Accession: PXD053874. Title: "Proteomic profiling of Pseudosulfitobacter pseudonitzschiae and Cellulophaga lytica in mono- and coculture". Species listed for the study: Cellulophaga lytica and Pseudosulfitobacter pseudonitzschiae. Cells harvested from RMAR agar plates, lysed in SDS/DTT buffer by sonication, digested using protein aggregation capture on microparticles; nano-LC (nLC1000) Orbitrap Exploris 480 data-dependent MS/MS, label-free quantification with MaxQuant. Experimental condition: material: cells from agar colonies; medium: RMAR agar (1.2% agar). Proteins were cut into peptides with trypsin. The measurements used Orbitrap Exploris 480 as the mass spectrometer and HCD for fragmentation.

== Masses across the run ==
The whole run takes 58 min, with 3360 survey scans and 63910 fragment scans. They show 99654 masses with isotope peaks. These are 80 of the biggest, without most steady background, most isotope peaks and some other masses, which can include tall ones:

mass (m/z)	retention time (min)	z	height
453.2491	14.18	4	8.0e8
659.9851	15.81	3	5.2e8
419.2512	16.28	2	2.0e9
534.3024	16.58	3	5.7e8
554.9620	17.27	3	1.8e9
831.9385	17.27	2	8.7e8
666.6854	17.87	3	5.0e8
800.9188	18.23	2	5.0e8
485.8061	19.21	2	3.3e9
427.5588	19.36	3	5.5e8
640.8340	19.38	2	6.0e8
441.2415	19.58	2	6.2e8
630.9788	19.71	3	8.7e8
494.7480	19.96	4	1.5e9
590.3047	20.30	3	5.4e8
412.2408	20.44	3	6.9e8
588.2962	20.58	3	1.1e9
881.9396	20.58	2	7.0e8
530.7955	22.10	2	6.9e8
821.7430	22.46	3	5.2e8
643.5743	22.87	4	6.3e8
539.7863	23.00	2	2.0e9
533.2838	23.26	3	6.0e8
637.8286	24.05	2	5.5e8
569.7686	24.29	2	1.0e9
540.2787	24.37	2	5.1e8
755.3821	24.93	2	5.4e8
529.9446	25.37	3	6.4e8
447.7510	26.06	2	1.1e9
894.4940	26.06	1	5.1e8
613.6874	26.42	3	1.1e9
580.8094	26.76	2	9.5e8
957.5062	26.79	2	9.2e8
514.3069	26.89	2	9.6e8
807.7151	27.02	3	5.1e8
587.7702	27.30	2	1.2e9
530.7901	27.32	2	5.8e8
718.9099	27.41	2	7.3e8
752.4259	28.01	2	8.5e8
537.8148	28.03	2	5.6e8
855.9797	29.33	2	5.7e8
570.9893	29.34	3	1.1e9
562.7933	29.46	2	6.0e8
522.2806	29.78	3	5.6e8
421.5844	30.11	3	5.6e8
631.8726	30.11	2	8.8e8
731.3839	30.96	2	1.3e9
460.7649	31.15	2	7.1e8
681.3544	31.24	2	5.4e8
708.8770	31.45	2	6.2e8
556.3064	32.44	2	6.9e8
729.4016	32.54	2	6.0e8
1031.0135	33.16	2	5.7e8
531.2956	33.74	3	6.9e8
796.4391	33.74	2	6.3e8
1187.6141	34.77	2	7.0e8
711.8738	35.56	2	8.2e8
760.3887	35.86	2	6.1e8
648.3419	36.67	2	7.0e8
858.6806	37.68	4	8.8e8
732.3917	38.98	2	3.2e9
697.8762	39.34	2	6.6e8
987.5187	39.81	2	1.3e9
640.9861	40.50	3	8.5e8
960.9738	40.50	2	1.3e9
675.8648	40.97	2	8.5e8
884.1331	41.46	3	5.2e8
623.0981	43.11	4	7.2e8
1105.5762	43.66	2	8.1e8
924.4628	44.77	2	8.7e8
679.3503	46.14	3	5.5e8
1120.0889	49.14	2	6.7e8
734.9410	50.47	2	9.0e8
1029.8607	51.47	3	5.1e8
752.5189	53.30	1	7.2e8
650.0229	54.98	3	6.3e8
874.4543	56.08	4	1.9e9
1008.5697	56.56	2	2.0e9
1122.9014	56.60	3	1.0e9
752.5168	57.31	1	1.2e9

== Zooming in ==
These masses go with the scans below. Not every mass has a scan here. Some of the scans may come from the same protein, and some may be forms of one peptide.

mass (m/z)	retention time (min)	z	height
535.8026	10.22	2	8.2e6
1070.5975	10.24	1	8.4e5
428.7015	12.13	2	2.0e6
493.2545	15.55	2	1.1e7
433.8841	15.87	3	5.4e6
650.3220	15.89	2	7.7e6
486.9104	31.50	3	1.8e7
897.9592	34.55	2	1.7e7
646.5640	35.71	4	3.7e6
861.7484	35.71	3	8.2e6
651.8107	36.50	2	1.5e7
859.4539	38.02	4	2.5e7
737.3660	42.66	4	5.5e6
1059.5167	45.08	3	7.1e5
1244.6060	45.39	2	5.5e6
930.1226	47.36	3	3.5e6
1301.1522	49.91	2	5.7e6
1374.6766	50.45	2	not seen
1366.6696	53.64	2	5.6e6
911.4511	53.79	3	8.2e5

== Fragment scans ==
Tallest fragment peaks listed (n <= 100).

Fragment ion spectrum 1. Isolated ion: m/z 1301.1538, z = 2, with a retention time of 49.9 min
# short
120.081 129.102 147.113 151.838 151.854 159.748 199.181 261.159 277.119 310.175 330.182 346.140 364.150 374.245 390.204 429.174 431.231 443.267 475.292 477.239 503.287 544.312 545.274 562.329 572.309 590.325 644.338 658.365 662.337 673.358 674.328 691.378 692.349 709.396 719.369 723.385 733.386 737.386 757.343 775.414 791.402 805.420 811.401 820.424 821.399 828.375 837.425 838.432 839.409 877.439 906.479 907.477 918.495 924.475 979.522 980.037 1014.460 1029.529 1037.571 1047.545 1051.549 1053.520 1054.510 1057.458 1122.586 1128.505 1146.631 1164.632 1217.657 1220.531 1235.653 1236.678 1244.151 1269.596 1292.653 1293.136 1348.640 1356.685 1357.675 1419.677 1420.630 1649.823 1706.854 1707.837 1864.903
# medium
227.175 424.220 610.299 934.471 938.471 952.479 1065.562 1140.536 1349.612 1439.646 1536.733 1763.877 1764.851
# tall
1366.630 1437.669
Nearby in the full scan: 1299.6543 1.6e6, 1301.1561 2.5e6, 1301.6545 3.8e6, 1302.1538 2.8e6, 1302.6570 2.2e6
Call: LLFESFTGGLVAPESDTNLWNYK, probability 0.99
Identified fragments: 120.081 imm(F), 129.102 y1-H2O, 147.113 y1, 199.181 a2, 227.175 b2, 261.159 LF internal, 277.119 FE internal, 310.175 y2, 346.140 FES-H2O internal, 364.150 FES internal, 374.245 b3, 390.204 LFE internal, 424.220 y3, 475.292 a4, 477.239 LFES internal, 503.287 b4, 572.309 b5-H2O, 590.325 b5, 610.299 y4, 709.396 a6, 719.369 b6-H2O, 723.385 y5, 737.386 b6, 820.424 b7-H2O, 837.425 y6, 838.432 b7, 877.439 b8-H2O, 934.471 b9-H2O, 938.471 y7, 952.479 b9, 1037.571 a10, 1047.545 b10-H2O, 1065.562 b10, 1140.536 y9, 1146.631 b11-H2O, 1164.632 b11, 1217.657 b12-H2O, 1235.653 b12, 1292.653 precursor-NH3++, 1349.612 y11-NH3, 1366.630 y11, 1420.630 y12-NH3, 1437.669 y12, 1536.733 y13, 1649.823 y14, 1706.854 y15, 1763.877 y16, 1764.851 b17, 1864.903 y17

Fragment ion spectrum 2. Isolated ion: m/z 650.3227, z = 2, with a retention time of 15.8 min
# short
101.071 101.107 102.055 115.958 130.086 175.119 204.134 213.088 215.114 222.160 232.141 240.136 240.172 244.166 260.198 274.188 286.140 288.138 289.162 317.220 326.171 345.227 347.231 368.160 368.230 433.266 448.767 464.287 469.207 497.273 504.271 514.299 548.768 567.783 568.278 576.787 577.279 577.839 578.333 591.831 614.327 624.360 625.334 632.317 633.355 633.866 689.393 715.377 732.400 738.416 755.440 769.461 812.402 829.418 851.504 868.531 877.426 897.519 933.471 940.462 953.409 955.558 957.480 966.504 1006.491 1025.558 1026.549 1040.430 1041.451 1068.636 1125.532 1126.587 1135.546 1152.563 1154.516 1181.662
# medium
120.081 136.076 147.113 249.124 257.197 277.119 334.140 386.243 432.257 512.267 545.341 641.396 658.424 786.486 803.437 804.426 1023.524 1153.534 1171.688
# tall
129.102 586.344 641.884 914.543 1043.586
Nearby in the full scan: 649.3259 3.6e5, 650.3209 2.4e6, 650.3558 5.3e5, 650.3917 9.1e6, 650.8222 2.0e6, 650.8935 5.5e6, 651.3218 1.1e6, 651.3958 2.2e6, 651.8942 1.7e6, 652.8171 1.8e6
Call: FEGYANRDSLK, probability 0.99
Identified fragments: 101.107 imm(K), 102.055 imm(E), 120.081 imm(F), 129.102 y1-H2O, 130.086 y1-NH3, 136.076 imm(Y), 147.113 y1, 249.124 a2, 260.198 y2, 277.119 b2, 334.140 b3, 347.231 y3, 512.267 y9++, 567.783 y10-H2O++, 568.278 y10-NH3++, 576.787 y10++, 715.377 y6-NH3, 732.400 y6, 803.437 y7, 953.409 b8, 966.504 y8, 1006.491 y9-NH3, 1023.524 y9, 1125.532 a10, 1135.546 y10-NH3, 1152.563 y10, 1153.534 b10
Another precursor seems to contribute: KKEQQILSIGR, 2+, precursor 650.39. Ions: 175.119 y1, 232.141 y2, 257.197 b2, 345.227 y3, 386.243 b3, 432.257 y4, 514.299 b4, 545.341 y5, 658.424 y6, 755.440 b6, 786.486 y7, 868.531 b7, 914.543 y8, 955.558 b8, 1043.586 y9, 1068.636 b9, 1171.688 y10

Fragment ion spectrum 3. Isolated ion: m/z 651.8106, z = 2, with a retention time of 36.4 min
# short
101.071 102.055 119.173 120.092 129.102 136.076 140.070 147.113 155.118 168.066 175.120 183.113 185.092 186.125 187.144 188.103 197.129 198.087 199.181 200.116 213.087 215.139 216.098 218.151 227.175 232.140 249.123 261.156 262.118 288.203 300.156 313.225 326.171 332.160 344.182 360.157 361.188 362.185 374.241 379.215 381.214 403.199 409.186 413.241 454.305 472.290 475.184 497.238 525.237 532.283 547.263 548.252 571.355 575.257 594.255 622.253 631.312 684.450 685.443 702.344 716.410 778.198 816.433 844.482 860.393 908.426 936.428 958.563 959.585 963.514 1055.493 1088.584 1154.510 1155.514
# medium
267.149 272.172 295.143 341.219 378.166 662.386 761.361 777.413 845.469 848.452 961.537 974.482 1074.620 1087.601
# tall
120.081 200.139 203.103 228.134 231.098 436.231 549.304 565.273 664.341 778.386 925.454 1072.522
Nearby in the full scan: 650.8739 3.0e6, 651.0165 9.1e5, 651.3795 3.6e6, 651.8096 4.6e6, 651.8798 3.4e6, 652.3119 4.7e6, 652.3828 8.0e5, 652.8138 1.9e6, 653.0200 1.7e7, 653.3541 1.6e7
Call: TEFFNVEGFGR, probability 0.99
Identified fragments: 102.055 imm(E), 120.081 imm(F), 175.120 y1, 203.103 a2, 213.087 b2-H2O, 231.098 b2, 232.140 y2, 262.118 FN internal, 267.149 FF-CO internal, 295.143 FF internal, 360.157 b3-H2O, 361.188 FNV internal, 362.185 y3-NH3, 378.166 b3, 409.186 FFN internal, 436.231 y4, 497.238 a4, 525.237 b4, 547.263 y5-H2O, 548.252 y5-NH3, 565.273 y5, 622.253 b5-NH3, 664.341 y6, 761.361 y7-NH3, 778.386 y7, 908.426 y8-NH3, 925.454 y8, 1055.493 y9-NH3, 1072.522 y9
Another precursor seems to contribute: NILLADIPAYAK, 2+, precursor 651.38. Ions: 147.113 y1, 218.151 y2, 228.134 b2, 341.219 b3, 381.214 y3, 454.305 b4, 549.304 y5, 662.386 y6, 777.413 y7, 848.452 y8, 961.537 y9, 1074.620 y10

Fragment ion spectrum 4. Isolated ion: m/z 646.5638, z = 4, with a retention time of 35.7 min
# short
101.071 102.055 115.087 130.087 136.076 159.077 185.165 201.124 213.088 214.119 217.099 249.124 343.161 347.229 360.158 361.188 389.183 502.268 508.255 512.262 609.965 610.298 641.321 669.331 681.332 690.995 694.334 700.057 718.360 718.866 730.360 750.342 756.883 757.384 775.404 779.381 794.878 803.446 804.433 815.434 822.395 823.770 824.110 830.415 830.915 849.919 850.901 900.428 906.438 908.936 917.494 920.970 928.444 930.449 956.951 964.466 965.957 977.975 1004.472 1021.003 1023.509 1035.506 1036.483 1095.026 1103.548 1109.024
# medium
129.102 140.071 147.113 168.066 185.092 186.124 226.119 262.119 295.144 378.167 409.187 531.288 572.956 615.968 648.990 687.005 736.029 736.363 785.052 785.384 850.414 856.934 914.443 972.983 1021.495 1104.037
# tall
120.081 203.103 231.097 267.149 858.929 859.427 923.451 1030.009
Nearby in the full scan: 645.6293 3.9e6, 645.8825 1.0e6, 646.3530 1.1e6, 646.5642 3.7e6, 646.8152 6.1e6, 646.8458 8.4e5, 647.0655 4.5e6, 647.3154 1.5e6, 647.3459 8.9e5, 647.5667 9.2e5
Relative to scan 2, this peptide measures about 1283.60 Da heavier. Recurring here: that scan's y1, y3, y7 and y9++.
Call: TEFFNVEGFGRFEGYANRDSLK, probability 0.99
Identified fragments: 102.055 imm(E), 120.081 imm(F), 129.102 y1-H2O, 130.087 y1-NH3, 136.076 imm(Y), 147.113 y1, 186.124 NV-CO internal, 201.124 SL internal, 203.103 a2, 213.088 b2-H2O, 214.119 NV internal, 231.097 b2, 262.119 FN internal, 267.149 FF-CO internal, 295.144 FF internal, 343.161 NVE internal, 347.229 y3, 360.158 b3-H2O, 361.188 FNV internal, 378.167 b3, 409.187 FFN internal, 508.255 FFNV internal, 512.262 y9++, 572.956 y15+++, 615.968 y16+++, 641.321 y11-H2O++, 648.990 y17+++, 687.005 y18+++, 736.029 y19+++, 736.363 y19+++ isotope, 756.883 y13++, 757.384 y13++ isotope, 785.052 y20+++, 785.384 y20+++ isotope, 803.446 y7, 830.415 y14++, 830.915 y14++ isotope, 849.919 y15-H2O++, 850.414 y15-NH3++, 858.929 y15++, 859.427 y15++ isotope, 914.443 y16-H2O++, 923.451 y16++, 964.466 y17-NH3++, 972.983 y17++, 1021.003 y18-H2O++, 1021.495 y18-NH3++, 1030.009 y18++, 1095.026 y19-NH3++, 1103.548 y19++

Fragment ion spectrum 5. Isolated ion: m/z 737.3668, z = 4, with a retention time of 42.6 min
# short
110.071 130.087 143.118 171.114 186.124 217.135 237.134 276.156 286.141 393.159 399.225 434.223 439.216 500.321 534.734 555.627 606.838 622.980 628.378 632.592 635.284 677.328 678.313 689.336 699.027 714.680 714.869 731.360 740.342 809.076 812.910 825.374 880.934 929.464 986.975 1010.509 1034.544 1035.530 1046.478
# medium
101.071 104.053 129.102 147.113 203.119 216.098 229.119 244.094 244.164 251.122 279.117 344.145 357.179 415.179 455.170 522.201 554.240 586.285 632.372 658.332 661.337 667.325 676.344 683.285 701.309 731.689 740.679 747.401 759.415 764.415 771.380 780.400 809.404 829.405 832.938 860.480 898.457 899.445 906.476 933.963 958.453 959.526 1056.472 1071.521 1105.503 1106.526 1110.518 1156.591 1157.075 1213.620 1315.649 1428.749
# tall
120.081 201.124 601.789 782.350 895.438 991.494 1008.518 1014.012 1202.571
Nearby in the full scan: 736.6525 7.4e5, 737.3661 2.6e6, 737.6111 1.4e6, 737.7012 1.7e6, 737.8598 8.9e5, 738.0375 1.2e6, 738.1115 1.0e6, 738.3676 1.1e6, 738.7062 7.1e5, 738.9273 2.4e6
Call: FMNEIGLDPGIDHMSAMQVIDSIREK, probability 0.90
Identified fragments: 101.071 imm(Q), 104.053 imm(M), 110.071 imm(H), 120.081 imm(F), 129.102 y1-H2O, 130.087 y1-NH3, 147.113 y1, 251.122 a2, 276.156 y2, 279.117 b2, 286.141 GLD internal, 357.179 NEI internal, 393.159 b3, 399.225 IGLD internal, 522.201 b4, 632.372 y5, 635.284 b5, 676.344 y18+++, 714.680 y19+++, 747.401 y6, 771.380 y21+++, 809.076 y22+++, 809.404 y22+++ isotope, 860.480 y7, 1014.012 y18++, 1056.472 b10-H2O, 1071.521 y19++, 1156.591 y21++

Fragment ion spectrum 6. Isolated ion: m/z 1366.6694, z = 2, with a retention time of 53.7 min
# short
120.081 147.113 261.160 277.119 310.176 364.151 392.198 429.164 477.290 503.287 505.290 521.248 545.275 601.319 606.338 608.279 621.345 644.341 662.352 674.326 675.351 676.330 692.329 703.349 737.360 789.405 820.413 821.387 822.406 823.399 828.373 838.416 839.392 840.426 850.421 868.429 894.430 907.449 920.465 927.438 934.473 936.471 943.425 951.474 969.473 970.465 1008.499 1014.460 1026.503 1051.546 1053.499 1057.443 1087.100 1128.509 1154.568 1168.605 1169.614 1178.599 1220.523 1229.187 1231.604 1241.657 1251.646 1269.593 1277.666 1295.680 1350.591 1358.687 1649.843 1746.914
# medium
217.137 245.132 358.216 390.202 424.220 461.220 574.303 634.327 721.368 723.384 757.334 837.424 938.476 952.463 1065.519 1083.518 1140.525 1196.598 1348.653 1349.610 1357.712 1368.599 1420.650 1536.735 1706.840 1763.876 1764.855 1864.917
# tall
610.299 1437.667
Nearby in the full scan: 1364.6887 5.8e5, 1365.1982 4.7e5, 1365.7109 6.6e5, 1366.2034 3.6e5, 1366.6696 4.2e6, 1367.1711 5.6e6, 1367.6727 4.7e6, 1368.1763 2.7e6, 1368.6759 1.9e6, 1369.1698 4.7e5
Against scan 1, this peptide measures about 131.03 Da heavier. The peaks in common include that scan's y7, y9, y12, y13, y14, y15, y16 and y17. Shifted by that mass: that scan's b2 to 358.216 (b3 here), b4 to 634.327 (b5 here), b5 to 721.368 (b6 here), b6 to 868.429 (b7 here), b7 to 969.473 (b8 here).
Call: MLLFESFTGGLVAPESDTNLWNYK, probability 0.99
Identified fragments: 120.081 imm(F), 147.113 y1, 217.137 a2, 245.132 b2, 261.160 LF internal, 277.119 FE internal, 310.176 y2, 358.216 b3, 364.151 FES internal, 390.202 LFE internal, 424.220 y3, 429.164 PESD internal, 477.290 a4, 503.287 LLFE internal, 505.290 b4, 610.299 y4, 634.327 b5, 703.349 b6-H2O, 721.368 b6, 723.384 y5, 820.413 y6-NH3, 837.424 y6, 850.421 b7-H2O, 868.429 b7, 920.465 y7-H2O, 938.476 y7, 951.474 b8-H2O, 969.473 b8, 1008.499 b9-H2O, 1026.503 b9, 1053.499 y8, 1065.519 b10-H2O, 1083.518 b10, 1140.525 y9, 1168.605 a11, 1169.614 a11 isotope, 1178.599 b11-H2O, 1196.598 b11, 1269.593 y10, 1277.666 b12-H2O, 1295.680 b12, 1349.610 y11-NH3, 1420.650 y12-NH3, 1437.667 y12, 1536.735 y13, 1649.843 y14, 1706.840 y15, 1763.876 y16, 1864.917 y17

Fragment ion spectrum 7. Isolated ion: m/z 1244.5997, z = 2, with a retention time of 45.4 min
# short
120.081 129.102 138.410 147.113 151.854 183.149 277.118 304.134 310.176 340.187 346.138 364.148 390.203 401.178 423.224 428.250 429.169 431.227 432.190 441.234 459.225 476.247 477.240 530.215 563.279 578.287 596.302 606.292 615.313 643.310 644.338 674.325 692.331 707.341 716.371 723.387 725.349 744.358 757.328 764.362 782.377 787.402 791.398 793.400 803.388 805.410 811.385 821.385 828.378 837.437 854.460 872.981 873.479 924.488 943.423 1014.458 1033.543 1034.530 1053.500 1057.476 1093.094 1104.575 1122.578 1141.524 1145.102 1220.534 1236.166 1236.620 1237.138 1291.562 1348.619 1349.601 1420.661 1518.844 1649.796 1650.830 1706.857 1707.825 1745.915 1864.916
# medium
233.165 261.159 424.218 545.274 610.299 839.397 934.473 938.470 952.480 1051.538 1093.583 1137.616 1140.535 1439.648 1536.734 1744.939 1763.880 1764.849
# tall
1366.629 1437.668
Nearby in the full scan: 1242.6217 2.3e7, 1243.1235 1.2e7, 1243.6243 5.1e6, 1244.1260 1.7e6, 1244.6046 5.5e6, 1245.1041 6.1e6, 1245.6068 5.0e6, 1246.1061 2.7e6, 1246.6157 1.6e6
Relative to scan 1, this peptide measures about 113.11 Da lighter. Recurring here: that scan's y9, y11, y12, y13, y14, y15, y16 and y17. Shifted by that mass: scan 1's b11 to 1051.538 (b10 here).
Call: LFESFTGGLVAPESDTNLWNYK, probability 0.90
Identified fragments: 120.081 imm(F), 129.102 y1-H2O, 147.113 y1, 233.165 a2, 261.159 b2, 277.118 FE internal, 310.176 y2, 346.138 FES-H2O internal, 364.148 FES internal, 390.203 b3, 424.218 y3, 459.225 b4-H2O, 477.240 b4, 606.292 b5-H2O, 610.299 y4, 707.341 b6-H2O, 723.387 y5, 725.349 b6, 764.362 b7-H2O, 782.377 b7, 821.385 b8-H2O, 837.437 y6, 839.397 b8, 924.488 a9, 934.473 b9-H2O, 938.470 y7, 952.480 b9, 1033.543 b10-H2O, 1051.538 b10, 1053.500 y8, 1104.575 b11-H2O, 1122.578 b11, 1140.535 y9, 1348.619 y11-H2O, 1349.601 y11-NH3, 1366.629 y11, 1420.661 y12-NH3, 1437.668 y12, 1536.734 y13, 1649.796 y14, 1706.857 y15, 1763.880 y16, 1864.916 y17

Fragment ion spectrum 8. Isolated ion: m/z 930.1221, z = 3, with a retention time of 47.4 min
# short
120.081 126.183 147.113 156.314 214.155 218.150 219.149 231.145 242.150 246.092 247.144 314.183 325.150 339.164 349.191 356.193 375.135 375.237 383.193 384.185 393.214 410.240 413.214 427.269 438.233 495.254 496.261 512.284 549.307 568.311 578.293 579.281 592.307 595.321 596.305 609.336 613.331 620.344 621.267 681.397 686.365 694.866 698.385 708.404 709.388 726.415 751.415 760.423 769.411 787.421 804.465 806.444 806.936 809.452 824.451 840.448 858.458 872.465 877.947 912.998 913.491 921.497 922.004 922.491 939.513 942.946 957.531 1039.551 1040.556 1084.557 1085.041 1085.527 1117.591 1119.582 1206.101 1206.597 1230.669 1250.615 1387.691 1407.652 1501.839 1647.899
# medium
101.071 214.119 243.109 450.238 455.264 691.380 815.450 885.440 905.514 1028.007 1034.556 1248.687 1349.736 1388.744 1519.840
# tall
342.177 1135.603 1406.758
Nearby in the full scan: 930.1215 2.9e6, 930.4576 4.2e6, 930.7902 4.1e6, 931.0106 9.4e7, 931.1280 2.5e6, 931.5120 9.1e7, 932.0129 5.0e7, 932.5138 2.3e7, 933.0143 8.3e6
Call: VFMNEIGLDPGIDHMSAMQVIDSIR, probability 0.90
Identified fragments: 101.071 imm(Q), 120.081 imm(F), 219.149 a2, 247.144 b2, 375.237 y3, 621.267 b5, 885.440 y16++, 942.946 y17++, 1028.007 y19++, 1084.557 y20++, 1119.582 y10, 1206.101 y22++, 1206.597 y22++ isotope, 1250.615 y11, 1387.691 y12

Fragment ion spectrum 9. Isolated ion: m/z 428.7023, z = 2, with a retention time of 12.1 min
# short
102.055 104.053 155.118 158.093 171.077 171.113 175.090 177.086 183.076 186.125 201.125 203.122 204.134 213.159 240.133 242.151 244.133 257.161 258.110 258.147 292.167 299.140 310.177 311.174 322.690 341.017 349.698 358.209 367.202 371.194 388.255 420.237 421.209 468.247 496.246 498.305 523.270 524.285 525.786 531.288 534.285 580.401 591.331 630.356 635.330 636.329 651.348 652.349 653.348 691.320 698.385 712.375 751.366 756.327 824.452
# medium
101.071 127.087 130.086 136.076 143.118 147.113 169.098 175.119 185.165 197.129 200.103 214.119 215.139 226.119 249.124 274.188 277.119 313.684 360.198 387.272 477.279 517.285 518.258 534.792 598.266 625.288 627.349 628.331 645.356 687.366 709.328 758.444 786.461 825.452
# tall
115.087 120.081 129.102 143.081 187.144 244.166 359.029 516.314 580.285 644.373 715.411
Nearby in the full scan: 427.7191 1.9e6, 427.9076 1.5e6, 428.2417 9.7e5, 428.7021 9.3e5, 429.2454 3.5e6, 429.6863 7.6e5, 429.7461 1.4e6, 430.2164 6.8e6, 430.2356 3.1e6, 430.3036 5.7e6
Against scan 2, this peptide measures about 443.24 Da lighter. Shared peaks include that scan's b2. Moved by the same mass: scan 2's y7 to 360.198 (y3 here), y9 to 580.285 (y5 here), y10 to 709.328 (y6 here).
Call: FEGYANR, probability 0.99
Identified fragments: 102.055 imm(E), 120.081 imm(F), 136.076 imm(Y), 158.093 y1-NH3, 175.119 y1, 249.124 a2, 277.119 b2, 360.198 y3, 580.285 y5, 691.320 y6-H2O, 709.328 y6
Another precursor seems to contribute: AAAQEIVR, 2+, precursor 429.25. Ions: 143.081 b2, 214.119 b3, 274.188 y2, 387.272 y3, 516.314 y4, 644.373 y5, 715.411 y6

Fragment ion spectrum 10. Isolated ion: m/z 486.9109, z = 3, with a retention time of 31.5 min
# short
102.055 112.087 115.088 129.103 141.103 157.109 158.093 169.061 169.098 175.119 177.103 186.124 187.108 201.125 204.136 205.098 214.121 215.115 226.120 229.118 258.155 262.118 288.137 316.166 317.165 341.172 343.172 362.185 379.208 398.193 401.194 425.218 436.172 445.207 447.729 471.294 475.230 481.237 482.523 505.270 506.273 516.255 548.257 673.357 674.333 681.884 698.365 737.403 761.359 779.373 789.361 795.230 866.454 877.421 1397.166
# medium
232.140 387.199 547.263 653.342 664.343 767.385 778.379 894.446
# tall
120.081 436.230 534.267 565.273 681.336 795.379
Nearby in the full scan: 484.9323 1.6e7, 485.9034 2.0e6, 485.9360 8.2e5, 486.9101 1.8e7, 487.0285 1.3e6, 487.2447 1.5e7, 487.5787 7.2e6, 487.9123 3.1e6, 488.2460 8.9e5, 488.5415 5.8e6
Against scan 3, this peptide measures about 156.10 Da heavier. Shared peaks include scan 3's y1, y2, y4, y5, y6 and y7. Moved by the same mass: scan 3's b2 to 387.199 (b3 here), b3 to 534.267 (b4 here), b4 to 681.336 (b5 here).
Call: RTEFFNVEGFGR, probability 0.99
Identified fragments: 102.055 imm(E), 112.087 imm(R-NH3), 120.081 imm(F), 157.109 y1-H2O, 158.093 y1-NH3, 175.119 y1, 177.103 GF-CO internal, 186.124 NV-CO internal, 201.125 VE-CO internal, 205.098 GF internal, 214.121 NV internal, 215.115 y2-NH3, 229.118 VE internal, 232.140 y2, 258.155 b2, 262.118 FN internal, 341.172 b5++, 362.185 y3-NH3, 379.208 y3, 387.199 b3, 398.193 b6++, 401.194 y10+++, 436.230 y4, 447.729 b7++, 481.237 precursor-NH3+++, 506.273 a4, 516.255 b4-H2O, 534.267 b4, 547.263 y5-H2O, 565.273 y5, 653.342 a5, 664.343 y6, 681.336 b5, 761.359 y7-NH3, 767.385 a6, 778.379 y7, 795.379 b6, 866.454 a7, 877.421 b7-NH3, 894.446 b7

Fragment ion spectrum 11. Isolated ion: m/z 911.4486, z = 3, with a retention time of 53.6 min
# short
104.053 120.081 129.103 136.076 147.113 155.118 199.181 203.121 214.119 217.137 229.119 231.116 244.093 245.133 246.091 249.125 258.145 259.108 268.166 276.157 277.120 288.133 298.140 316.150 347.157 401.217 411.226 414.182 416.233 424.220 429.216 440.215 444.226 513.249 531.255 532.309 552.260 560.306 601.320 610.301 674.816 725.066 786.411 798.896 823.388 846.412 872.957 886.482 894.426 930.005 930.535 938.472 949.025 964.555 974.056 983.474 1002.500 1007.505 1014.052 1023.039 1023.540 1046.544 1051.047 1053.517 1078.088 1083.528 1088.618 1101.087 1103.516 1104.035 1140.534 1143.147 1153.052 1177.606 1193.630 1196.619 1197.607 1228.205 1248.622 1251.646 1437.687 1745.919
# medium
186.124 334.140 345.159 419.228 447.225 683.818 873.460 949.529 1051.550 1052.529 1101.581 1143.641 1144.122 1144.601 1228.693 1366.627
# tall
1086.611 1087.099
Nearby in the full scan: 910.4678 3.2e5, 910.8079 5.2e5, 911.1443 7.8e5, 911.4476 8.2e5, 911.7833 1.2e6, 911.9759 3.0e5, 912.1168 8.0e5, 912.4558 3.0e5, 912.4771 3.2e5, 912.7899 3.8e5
Same neutral mass as scan 6, in a different charge state and at about the same time. Recurring here: scan 6's b11, y1, y3, y4, y7, y8, y9 and y12.
Call: MLLFESFTGGLVAPESDTNLWNYK, probability 0.90
Identified fragments: 104.053 imm(M), 120.081 imm(F), 129.103 y1-H2O, 136.076 imm(Y), 147.113 y1, 217.137 a2, 245.133 b2, 424.220 y3, 610.301 y4, 674.816 y11-H2O++, 683.818 y11++, 938.472 y7, 1053.517 y8, 1083.528 b10, 1140.534 y9, 1196.619 b11, 1366.627 y11, 1437.687 y12
Another precursor seems to contribute: VMNVSVGGELPAAAEKAVLAAAEEFEK, 3+, precursor 910.81. Ions: 231.116 b2, 276.157 y2, 345.159 b3, 444.226 b4, 823.388 y7, 894.426 y8, 1007.505 y9, 1177.606 y11

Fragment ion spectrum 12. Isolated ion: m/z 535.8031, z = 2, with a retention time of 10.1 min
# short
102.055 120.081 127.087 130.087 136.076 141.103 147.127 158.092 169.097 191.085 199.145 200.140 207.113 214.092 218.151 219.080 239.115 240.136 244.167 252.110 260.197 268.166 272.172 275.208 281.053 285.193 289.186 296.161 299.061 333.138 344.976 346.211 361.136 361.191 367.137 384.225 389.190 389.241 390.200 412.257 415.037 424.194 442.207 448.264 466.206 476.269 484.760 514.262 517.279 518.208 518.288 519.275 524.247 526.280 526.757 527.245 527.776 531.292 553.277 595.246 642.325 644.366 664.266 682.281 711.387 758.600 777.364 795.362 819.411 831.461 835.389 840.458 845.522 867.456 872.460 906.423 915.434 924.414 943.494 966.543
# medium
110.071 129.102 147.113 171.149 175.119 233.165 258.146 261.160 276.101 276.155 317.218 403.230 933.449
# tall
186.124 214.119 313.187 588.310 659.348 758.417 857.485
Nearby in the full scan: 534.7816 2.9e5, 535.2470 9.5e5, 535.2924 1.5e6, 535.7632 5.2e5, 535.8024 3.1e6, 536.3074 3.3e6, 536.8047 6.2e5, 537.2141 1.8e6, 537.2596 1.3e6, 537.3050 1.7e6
Call: NVVVAGQGGAAK, probability 0.99
Identified fragments: 129.102 y1-H2O, 130.087 y1-NH3, 147.113 y1, 171.149 VV-CO internal, 186.124 a2, 199.145 VV internal, 200.140 y2-H2O, 214.119 b2, 218.151 y2, 285.193 a3, 289.186 y3, 296.161 b3-NH3, 313.187 b3, 346.211 y4, 403.230 y5, 412.257 b4, 514.262 y6-NH3, 531.292 y6, 588.310 y7, 642.325 y8-NH3, 659.348 y8, 758.417 y9, 840.458 y10-NH3, 857.485 y10

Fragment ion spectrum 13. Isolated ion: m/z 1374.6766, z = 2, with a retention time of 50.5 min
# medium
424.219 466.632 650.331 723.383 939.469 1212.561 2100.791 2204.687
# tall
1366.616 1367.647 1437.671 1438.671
Compared with scan 6, this peptide measures about 16.01 Da heavier. The peaks in common include scan 6's y3, y5 and y12. Shifted by that mass: that scan's b5 to 650.331.
Call: M[Oxidation]LLFESFTGGLVAPESDTNLWNYK, probability 0.60
Identified fragments: 424.219 y3, 650.331 b5, 723.383 y5, 1366.616 y11, 1437.671 y12, 1438.671 y12 isotope

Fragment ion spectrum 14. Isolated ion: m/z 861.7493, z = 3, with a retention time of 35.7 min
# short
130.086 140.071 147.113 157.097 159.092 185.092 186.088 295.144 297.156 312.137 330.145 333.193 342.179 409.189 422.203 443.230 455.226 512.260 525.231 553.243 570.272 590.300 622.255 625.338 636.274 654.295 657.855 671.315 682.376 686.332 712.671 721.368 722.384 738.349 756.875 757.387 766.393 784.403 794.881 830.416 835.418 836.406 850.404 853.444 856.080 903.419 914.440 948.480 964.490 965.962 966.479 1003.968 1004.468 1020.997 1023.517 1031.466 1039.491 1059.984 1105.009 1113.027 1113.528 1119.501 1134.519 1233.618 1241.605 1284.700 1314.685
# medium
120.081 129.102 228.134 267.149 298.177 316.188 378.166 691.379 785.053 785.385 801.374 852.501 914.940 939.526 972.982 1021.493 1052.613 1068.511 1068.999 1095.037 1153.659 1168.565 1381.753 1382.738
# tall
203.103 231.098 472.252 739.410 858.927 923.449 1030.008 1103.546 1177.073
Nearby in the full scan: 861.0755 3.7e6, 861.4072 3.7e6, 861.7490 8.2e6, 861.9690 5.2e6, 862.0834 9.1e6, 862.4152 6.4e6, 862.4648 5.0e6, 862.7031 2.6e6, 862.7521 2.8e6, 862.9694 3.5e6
Same neutral mass as scan 4, at another charge and at about the same time. Recurring here: that scan's y13++, y14++, y15++, y16++, y17++, y18++, y19++ and y20+++.
Call: TEFFNVEGFGRFEGYANRDSLK, probability 0.99
Identified fragments: 120.081 imm(F), 129.102 y1-H2O, 130.086 y1-NH3, 147.113 y1, 186.088 AN internal, 203.103 a2, 231.098 b2, 267.149 FF-CO internal, 295.144 FF internal, 378.166 b3, 409.189 FFN internal, 512.260 y9++, 525.231 b4, 622.255 b5-NH3, 738.349 b6, 756.875 y13++, 785.053 y20+++, 785.385 y20+++ isotope, 830.416 y14++, 850.404 y15-NH3++, 856.080 precursor-NH3+++, 858.927 y15++, 914.440 y16-H2O++, 914.940 y16-NH3++, 923.449 y16++, 948.480 y8-H2O, 972.982 y17++, 1020.997 y18-H2O++, 1021.493 y18-NH3++, 1023.517 y9, 1030.008 y18++, 1095.037 y19-NH3++, 1103.546 y19++, 1168.565 y20-NH3++, 1177.073 y20++, 1241.605 y21++
Another precursor seems to contribute: GVANPMTISIPGIPNNK, 2+, precursor 861.96. Ions: 157.097 b2, 228.134 b3, 342.179 b4, 472.252 y4, 570.272 b6, 671.315 b7, 739.410 y7, 784.403 b8, 939.526 y9, 1052.613 y10, 1153.659 y11, 1284.700 y12, 1381.753 y13

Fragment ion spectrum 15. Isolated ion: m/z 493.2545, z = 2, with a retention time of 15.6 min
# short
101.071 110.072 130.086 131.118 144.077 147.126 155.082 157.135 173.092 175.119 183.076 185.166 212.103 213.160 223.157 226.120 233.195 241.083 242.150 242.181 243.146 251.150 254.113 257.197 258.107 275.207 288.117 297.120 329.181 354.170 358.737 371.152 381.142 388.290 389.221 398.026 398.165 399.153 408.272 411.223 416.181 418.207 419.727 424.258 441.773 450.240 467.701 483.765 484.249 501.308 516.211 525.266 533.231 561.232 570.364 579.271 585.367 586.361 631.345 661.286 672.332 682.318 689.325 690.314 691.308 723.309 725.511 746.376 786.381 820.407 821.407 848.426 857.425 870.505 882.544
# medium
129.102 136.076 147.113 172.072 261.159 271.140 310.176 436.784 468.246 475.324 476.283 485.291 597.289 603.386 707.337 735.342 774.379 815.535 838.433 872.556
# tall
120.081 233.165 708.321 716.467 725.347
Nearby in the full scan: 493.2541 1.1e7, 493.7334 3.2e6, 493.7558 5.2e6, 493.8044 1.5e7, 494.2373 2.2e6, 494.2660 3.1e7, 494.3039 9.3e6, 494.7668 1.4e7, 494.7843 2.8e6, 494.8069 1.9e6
Call: FIQEGTYK, probability 0.99
Identified fragments: 101.071 imm(Q), 120.081 imm(F), 129.102 y1-H2O, 130.086 y1-NH3, 136.076 imm(Y), 147.113 y1, 233.165 a2, 242.150 IQ internal, 243.146 b2-H2O, 258.107 QE internal, 261.159 b2, 288.117 EGT internal, 310.176 y2, 354.170 y6-H2O++, 389.221 b3, 411.223 y3, 416.181 QEGT internal, 450.240 y4-H2O, 468.246 y4, 484.249 precursor-H2O++, 579.271 y5-H2O, 597.289 y5, 707.337 y6-H2O, 708.321 y6-NH3, 725.347 y6, 821.407 y7-NH3, 838.433 y7
Another precursor seems to contribute: NGVLQSLKK, 2+, precursor 493.80. Ions: 172.072 b2, 271.140 b3, 275.207 y2, 388.290 y3, 475.324 y4, 603.386 y5, 716.467 y6, 815.535 y7, 872.556 y8

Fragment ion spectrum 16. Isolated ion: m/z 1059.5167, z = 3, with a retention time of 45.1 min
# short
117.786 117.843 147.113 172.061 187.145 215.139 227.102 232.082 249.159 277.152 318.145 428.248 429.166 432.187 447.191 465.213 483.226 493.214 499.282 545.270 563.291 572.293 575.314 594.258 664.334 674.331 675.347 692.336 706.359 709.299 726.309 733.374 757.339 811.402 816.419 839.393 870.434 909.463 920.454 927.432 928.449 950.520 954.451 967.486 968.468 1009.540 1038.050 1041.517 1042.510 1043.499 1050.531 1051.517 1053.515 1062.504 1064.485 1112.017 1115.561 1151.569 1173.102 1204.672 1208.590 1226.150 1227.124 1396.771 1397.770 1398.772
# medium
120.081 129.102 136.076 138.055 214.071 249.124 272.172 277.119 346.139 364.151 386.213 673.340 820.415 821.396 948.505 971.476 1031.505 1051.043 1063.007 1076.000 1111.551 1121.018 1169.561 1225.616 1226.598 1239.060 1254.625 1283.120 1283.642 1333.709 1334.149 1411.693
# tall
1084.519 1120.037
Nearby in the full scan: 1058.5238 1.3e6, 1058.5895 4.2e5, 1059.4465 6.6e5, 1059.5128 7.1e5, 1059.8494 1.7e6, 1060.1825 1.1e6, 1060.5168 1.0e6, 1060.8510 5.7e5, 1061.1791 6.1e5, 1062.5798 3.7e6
Call: FESFTGGLVAPESDTNLWNYKFTWNPR, probability 0.99
Identified fragments: 120.081 imm(F), 136.076 imm(Y), 227.102 PE internal, 249.124 a2, 272.172 y2, 277.119 b2, 346.139 b3-H2O, 364.151 b3, 386.213 y3, 429.166 PESD internal, 493.214 b4-H2O, 572.293 y4, 594.258 b5-H2O, 673.340 y5, 706.359 y10++, 726.309 b7, 811.402 y12-NH3++, 820.415 y6, 821.396 b8-H2O, 839.393 b8, 870.434 y13++, 920.454 b9-H2O, 948.505 y7, 971.476 y15++, 1053.515 precursor-H2O+++, 1076.000 y17-NH3++, 1084.519 y17++, 1111.551 y8, 1120.037 y18++, 1169.561 y19++, 1208.590 y9-NH3, 1225.616 y9, 1254.625 y21++, 1283.120 y22++, 1411.693 y10

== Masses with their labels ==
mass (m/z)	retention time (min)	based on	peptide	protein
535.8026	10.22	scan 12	NVVVAGQGGAAK	Saccharopine dehydrogenase (NADP(+), L-lysine-forming) (F0RDJ7)
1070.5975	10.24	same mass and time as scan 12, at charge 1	NVVVAGQGGAAK	Saccharopine dehydrogenase (NADP(+), L-lysine-forming) (F0RDJ7)
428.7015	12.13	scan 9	FEGYANR	Saccharopine dehydrogenase (NADP(+), L-lysine-forming) (F0RDJ7)
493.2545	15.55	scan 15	FIQEGTYK	Saccharopine dehydrogenase (NADP(+), L-lysine-forming) (F0RDJ7)
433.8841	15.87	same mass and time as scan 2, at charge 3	FEGYANRDSLK	Saccharopine dehydrogenase (NADP(+), L-lysine-forming) (F0RDJ7)
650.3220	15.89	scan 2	FEGYANRDSLK	Saccharopine dehydrogenase (NADP(+), L-lysine-forming) (F0RDJ7)
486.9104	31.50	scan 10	RTEFFNVEGFGR	Saccharopine dehydrogenase (NADP(+), L-lysine-forming) (F0RDJ7)
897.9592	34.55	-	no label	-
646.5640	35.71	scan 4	TEFFNVEGFGRFEGYANRDSLK	Saccharopine dehydrogenase (NADP(+), L-lysine-forming) (F0RDJ7)
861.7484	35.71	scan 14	TEFFNVEGFGRFEGYANRDSLK	Saccharopine dehydrogenase (NADP(+), L-lysine-forming) (F0RDJ7)
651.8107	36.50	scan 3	TEFFNVEGFGR	Saccharopine dehydrogenase (NADP(+), L-lysine-forming) (F0RDJ7)
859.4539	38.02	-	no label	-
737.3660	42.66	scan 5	FMNEIGLDPGIDHMSAMQVIDSIREK	Saccharopine dehydrogenase (NADP(+), L-lysine-forming) (F0RDJ7)
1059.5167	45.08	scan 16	FESFTGGLVAPESDTNLWNYKFTWNPR	Saccharopine dehydrogenase (NADP(+), L-lysine-forming) (F0RDJ7)
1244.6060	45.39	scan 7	LFESFTGGLVAPESDTNLWNYK	Saccharopine dehydrogenase (NADP(+), L-lysine-forming) (F0RDJ7)
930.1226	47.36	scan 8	VFMNEIGLDPGIDHMSAMQVIDSIR	Saccharopine dehydrogenase (NADP(+), L-lysine-forming) (F0RDJ7)
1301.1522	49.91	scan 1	LLFESFTGGLVAPESDTNLWNYK	Saccharopine dehydrogenase (NADP(+), L-lysine-forming) (F0RDJ7)
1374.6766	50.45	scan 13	M[Oxidation]LLFESFTGGLVAPESDTNLWNYK (uncertain)	Saccharopine dehydrogenase (NADP(+), L-lysine-forming) (F0RDJ7), if the peptide is right
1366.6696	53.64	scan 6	MLLFESFTGGLVAPESDTNLWNYK	Saccharopine dehydrogenase (NADP(+), L-lysine-forming) (F0RDJ7)
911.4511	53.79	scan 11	MLLFESFTGGLVAPESDTNLWNYK	Saccharopine dehydrogenase (NADP(+), L-lysine-forming) (F0RDJ7)

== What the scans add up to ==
- Scans 1, 2, 3, 4, 5, 6, 7, 8, 9, 10, 11, 12, 14, 15 and 16: 13 peptides of Saccharopine dehydrogenase (NADP(+), L-lysine-forming) (Celly_0913, F0RDJ7). These scans cover residues 121-147, 151-200 and 210-232 of its 457 residues. Scan 13 may belong here too.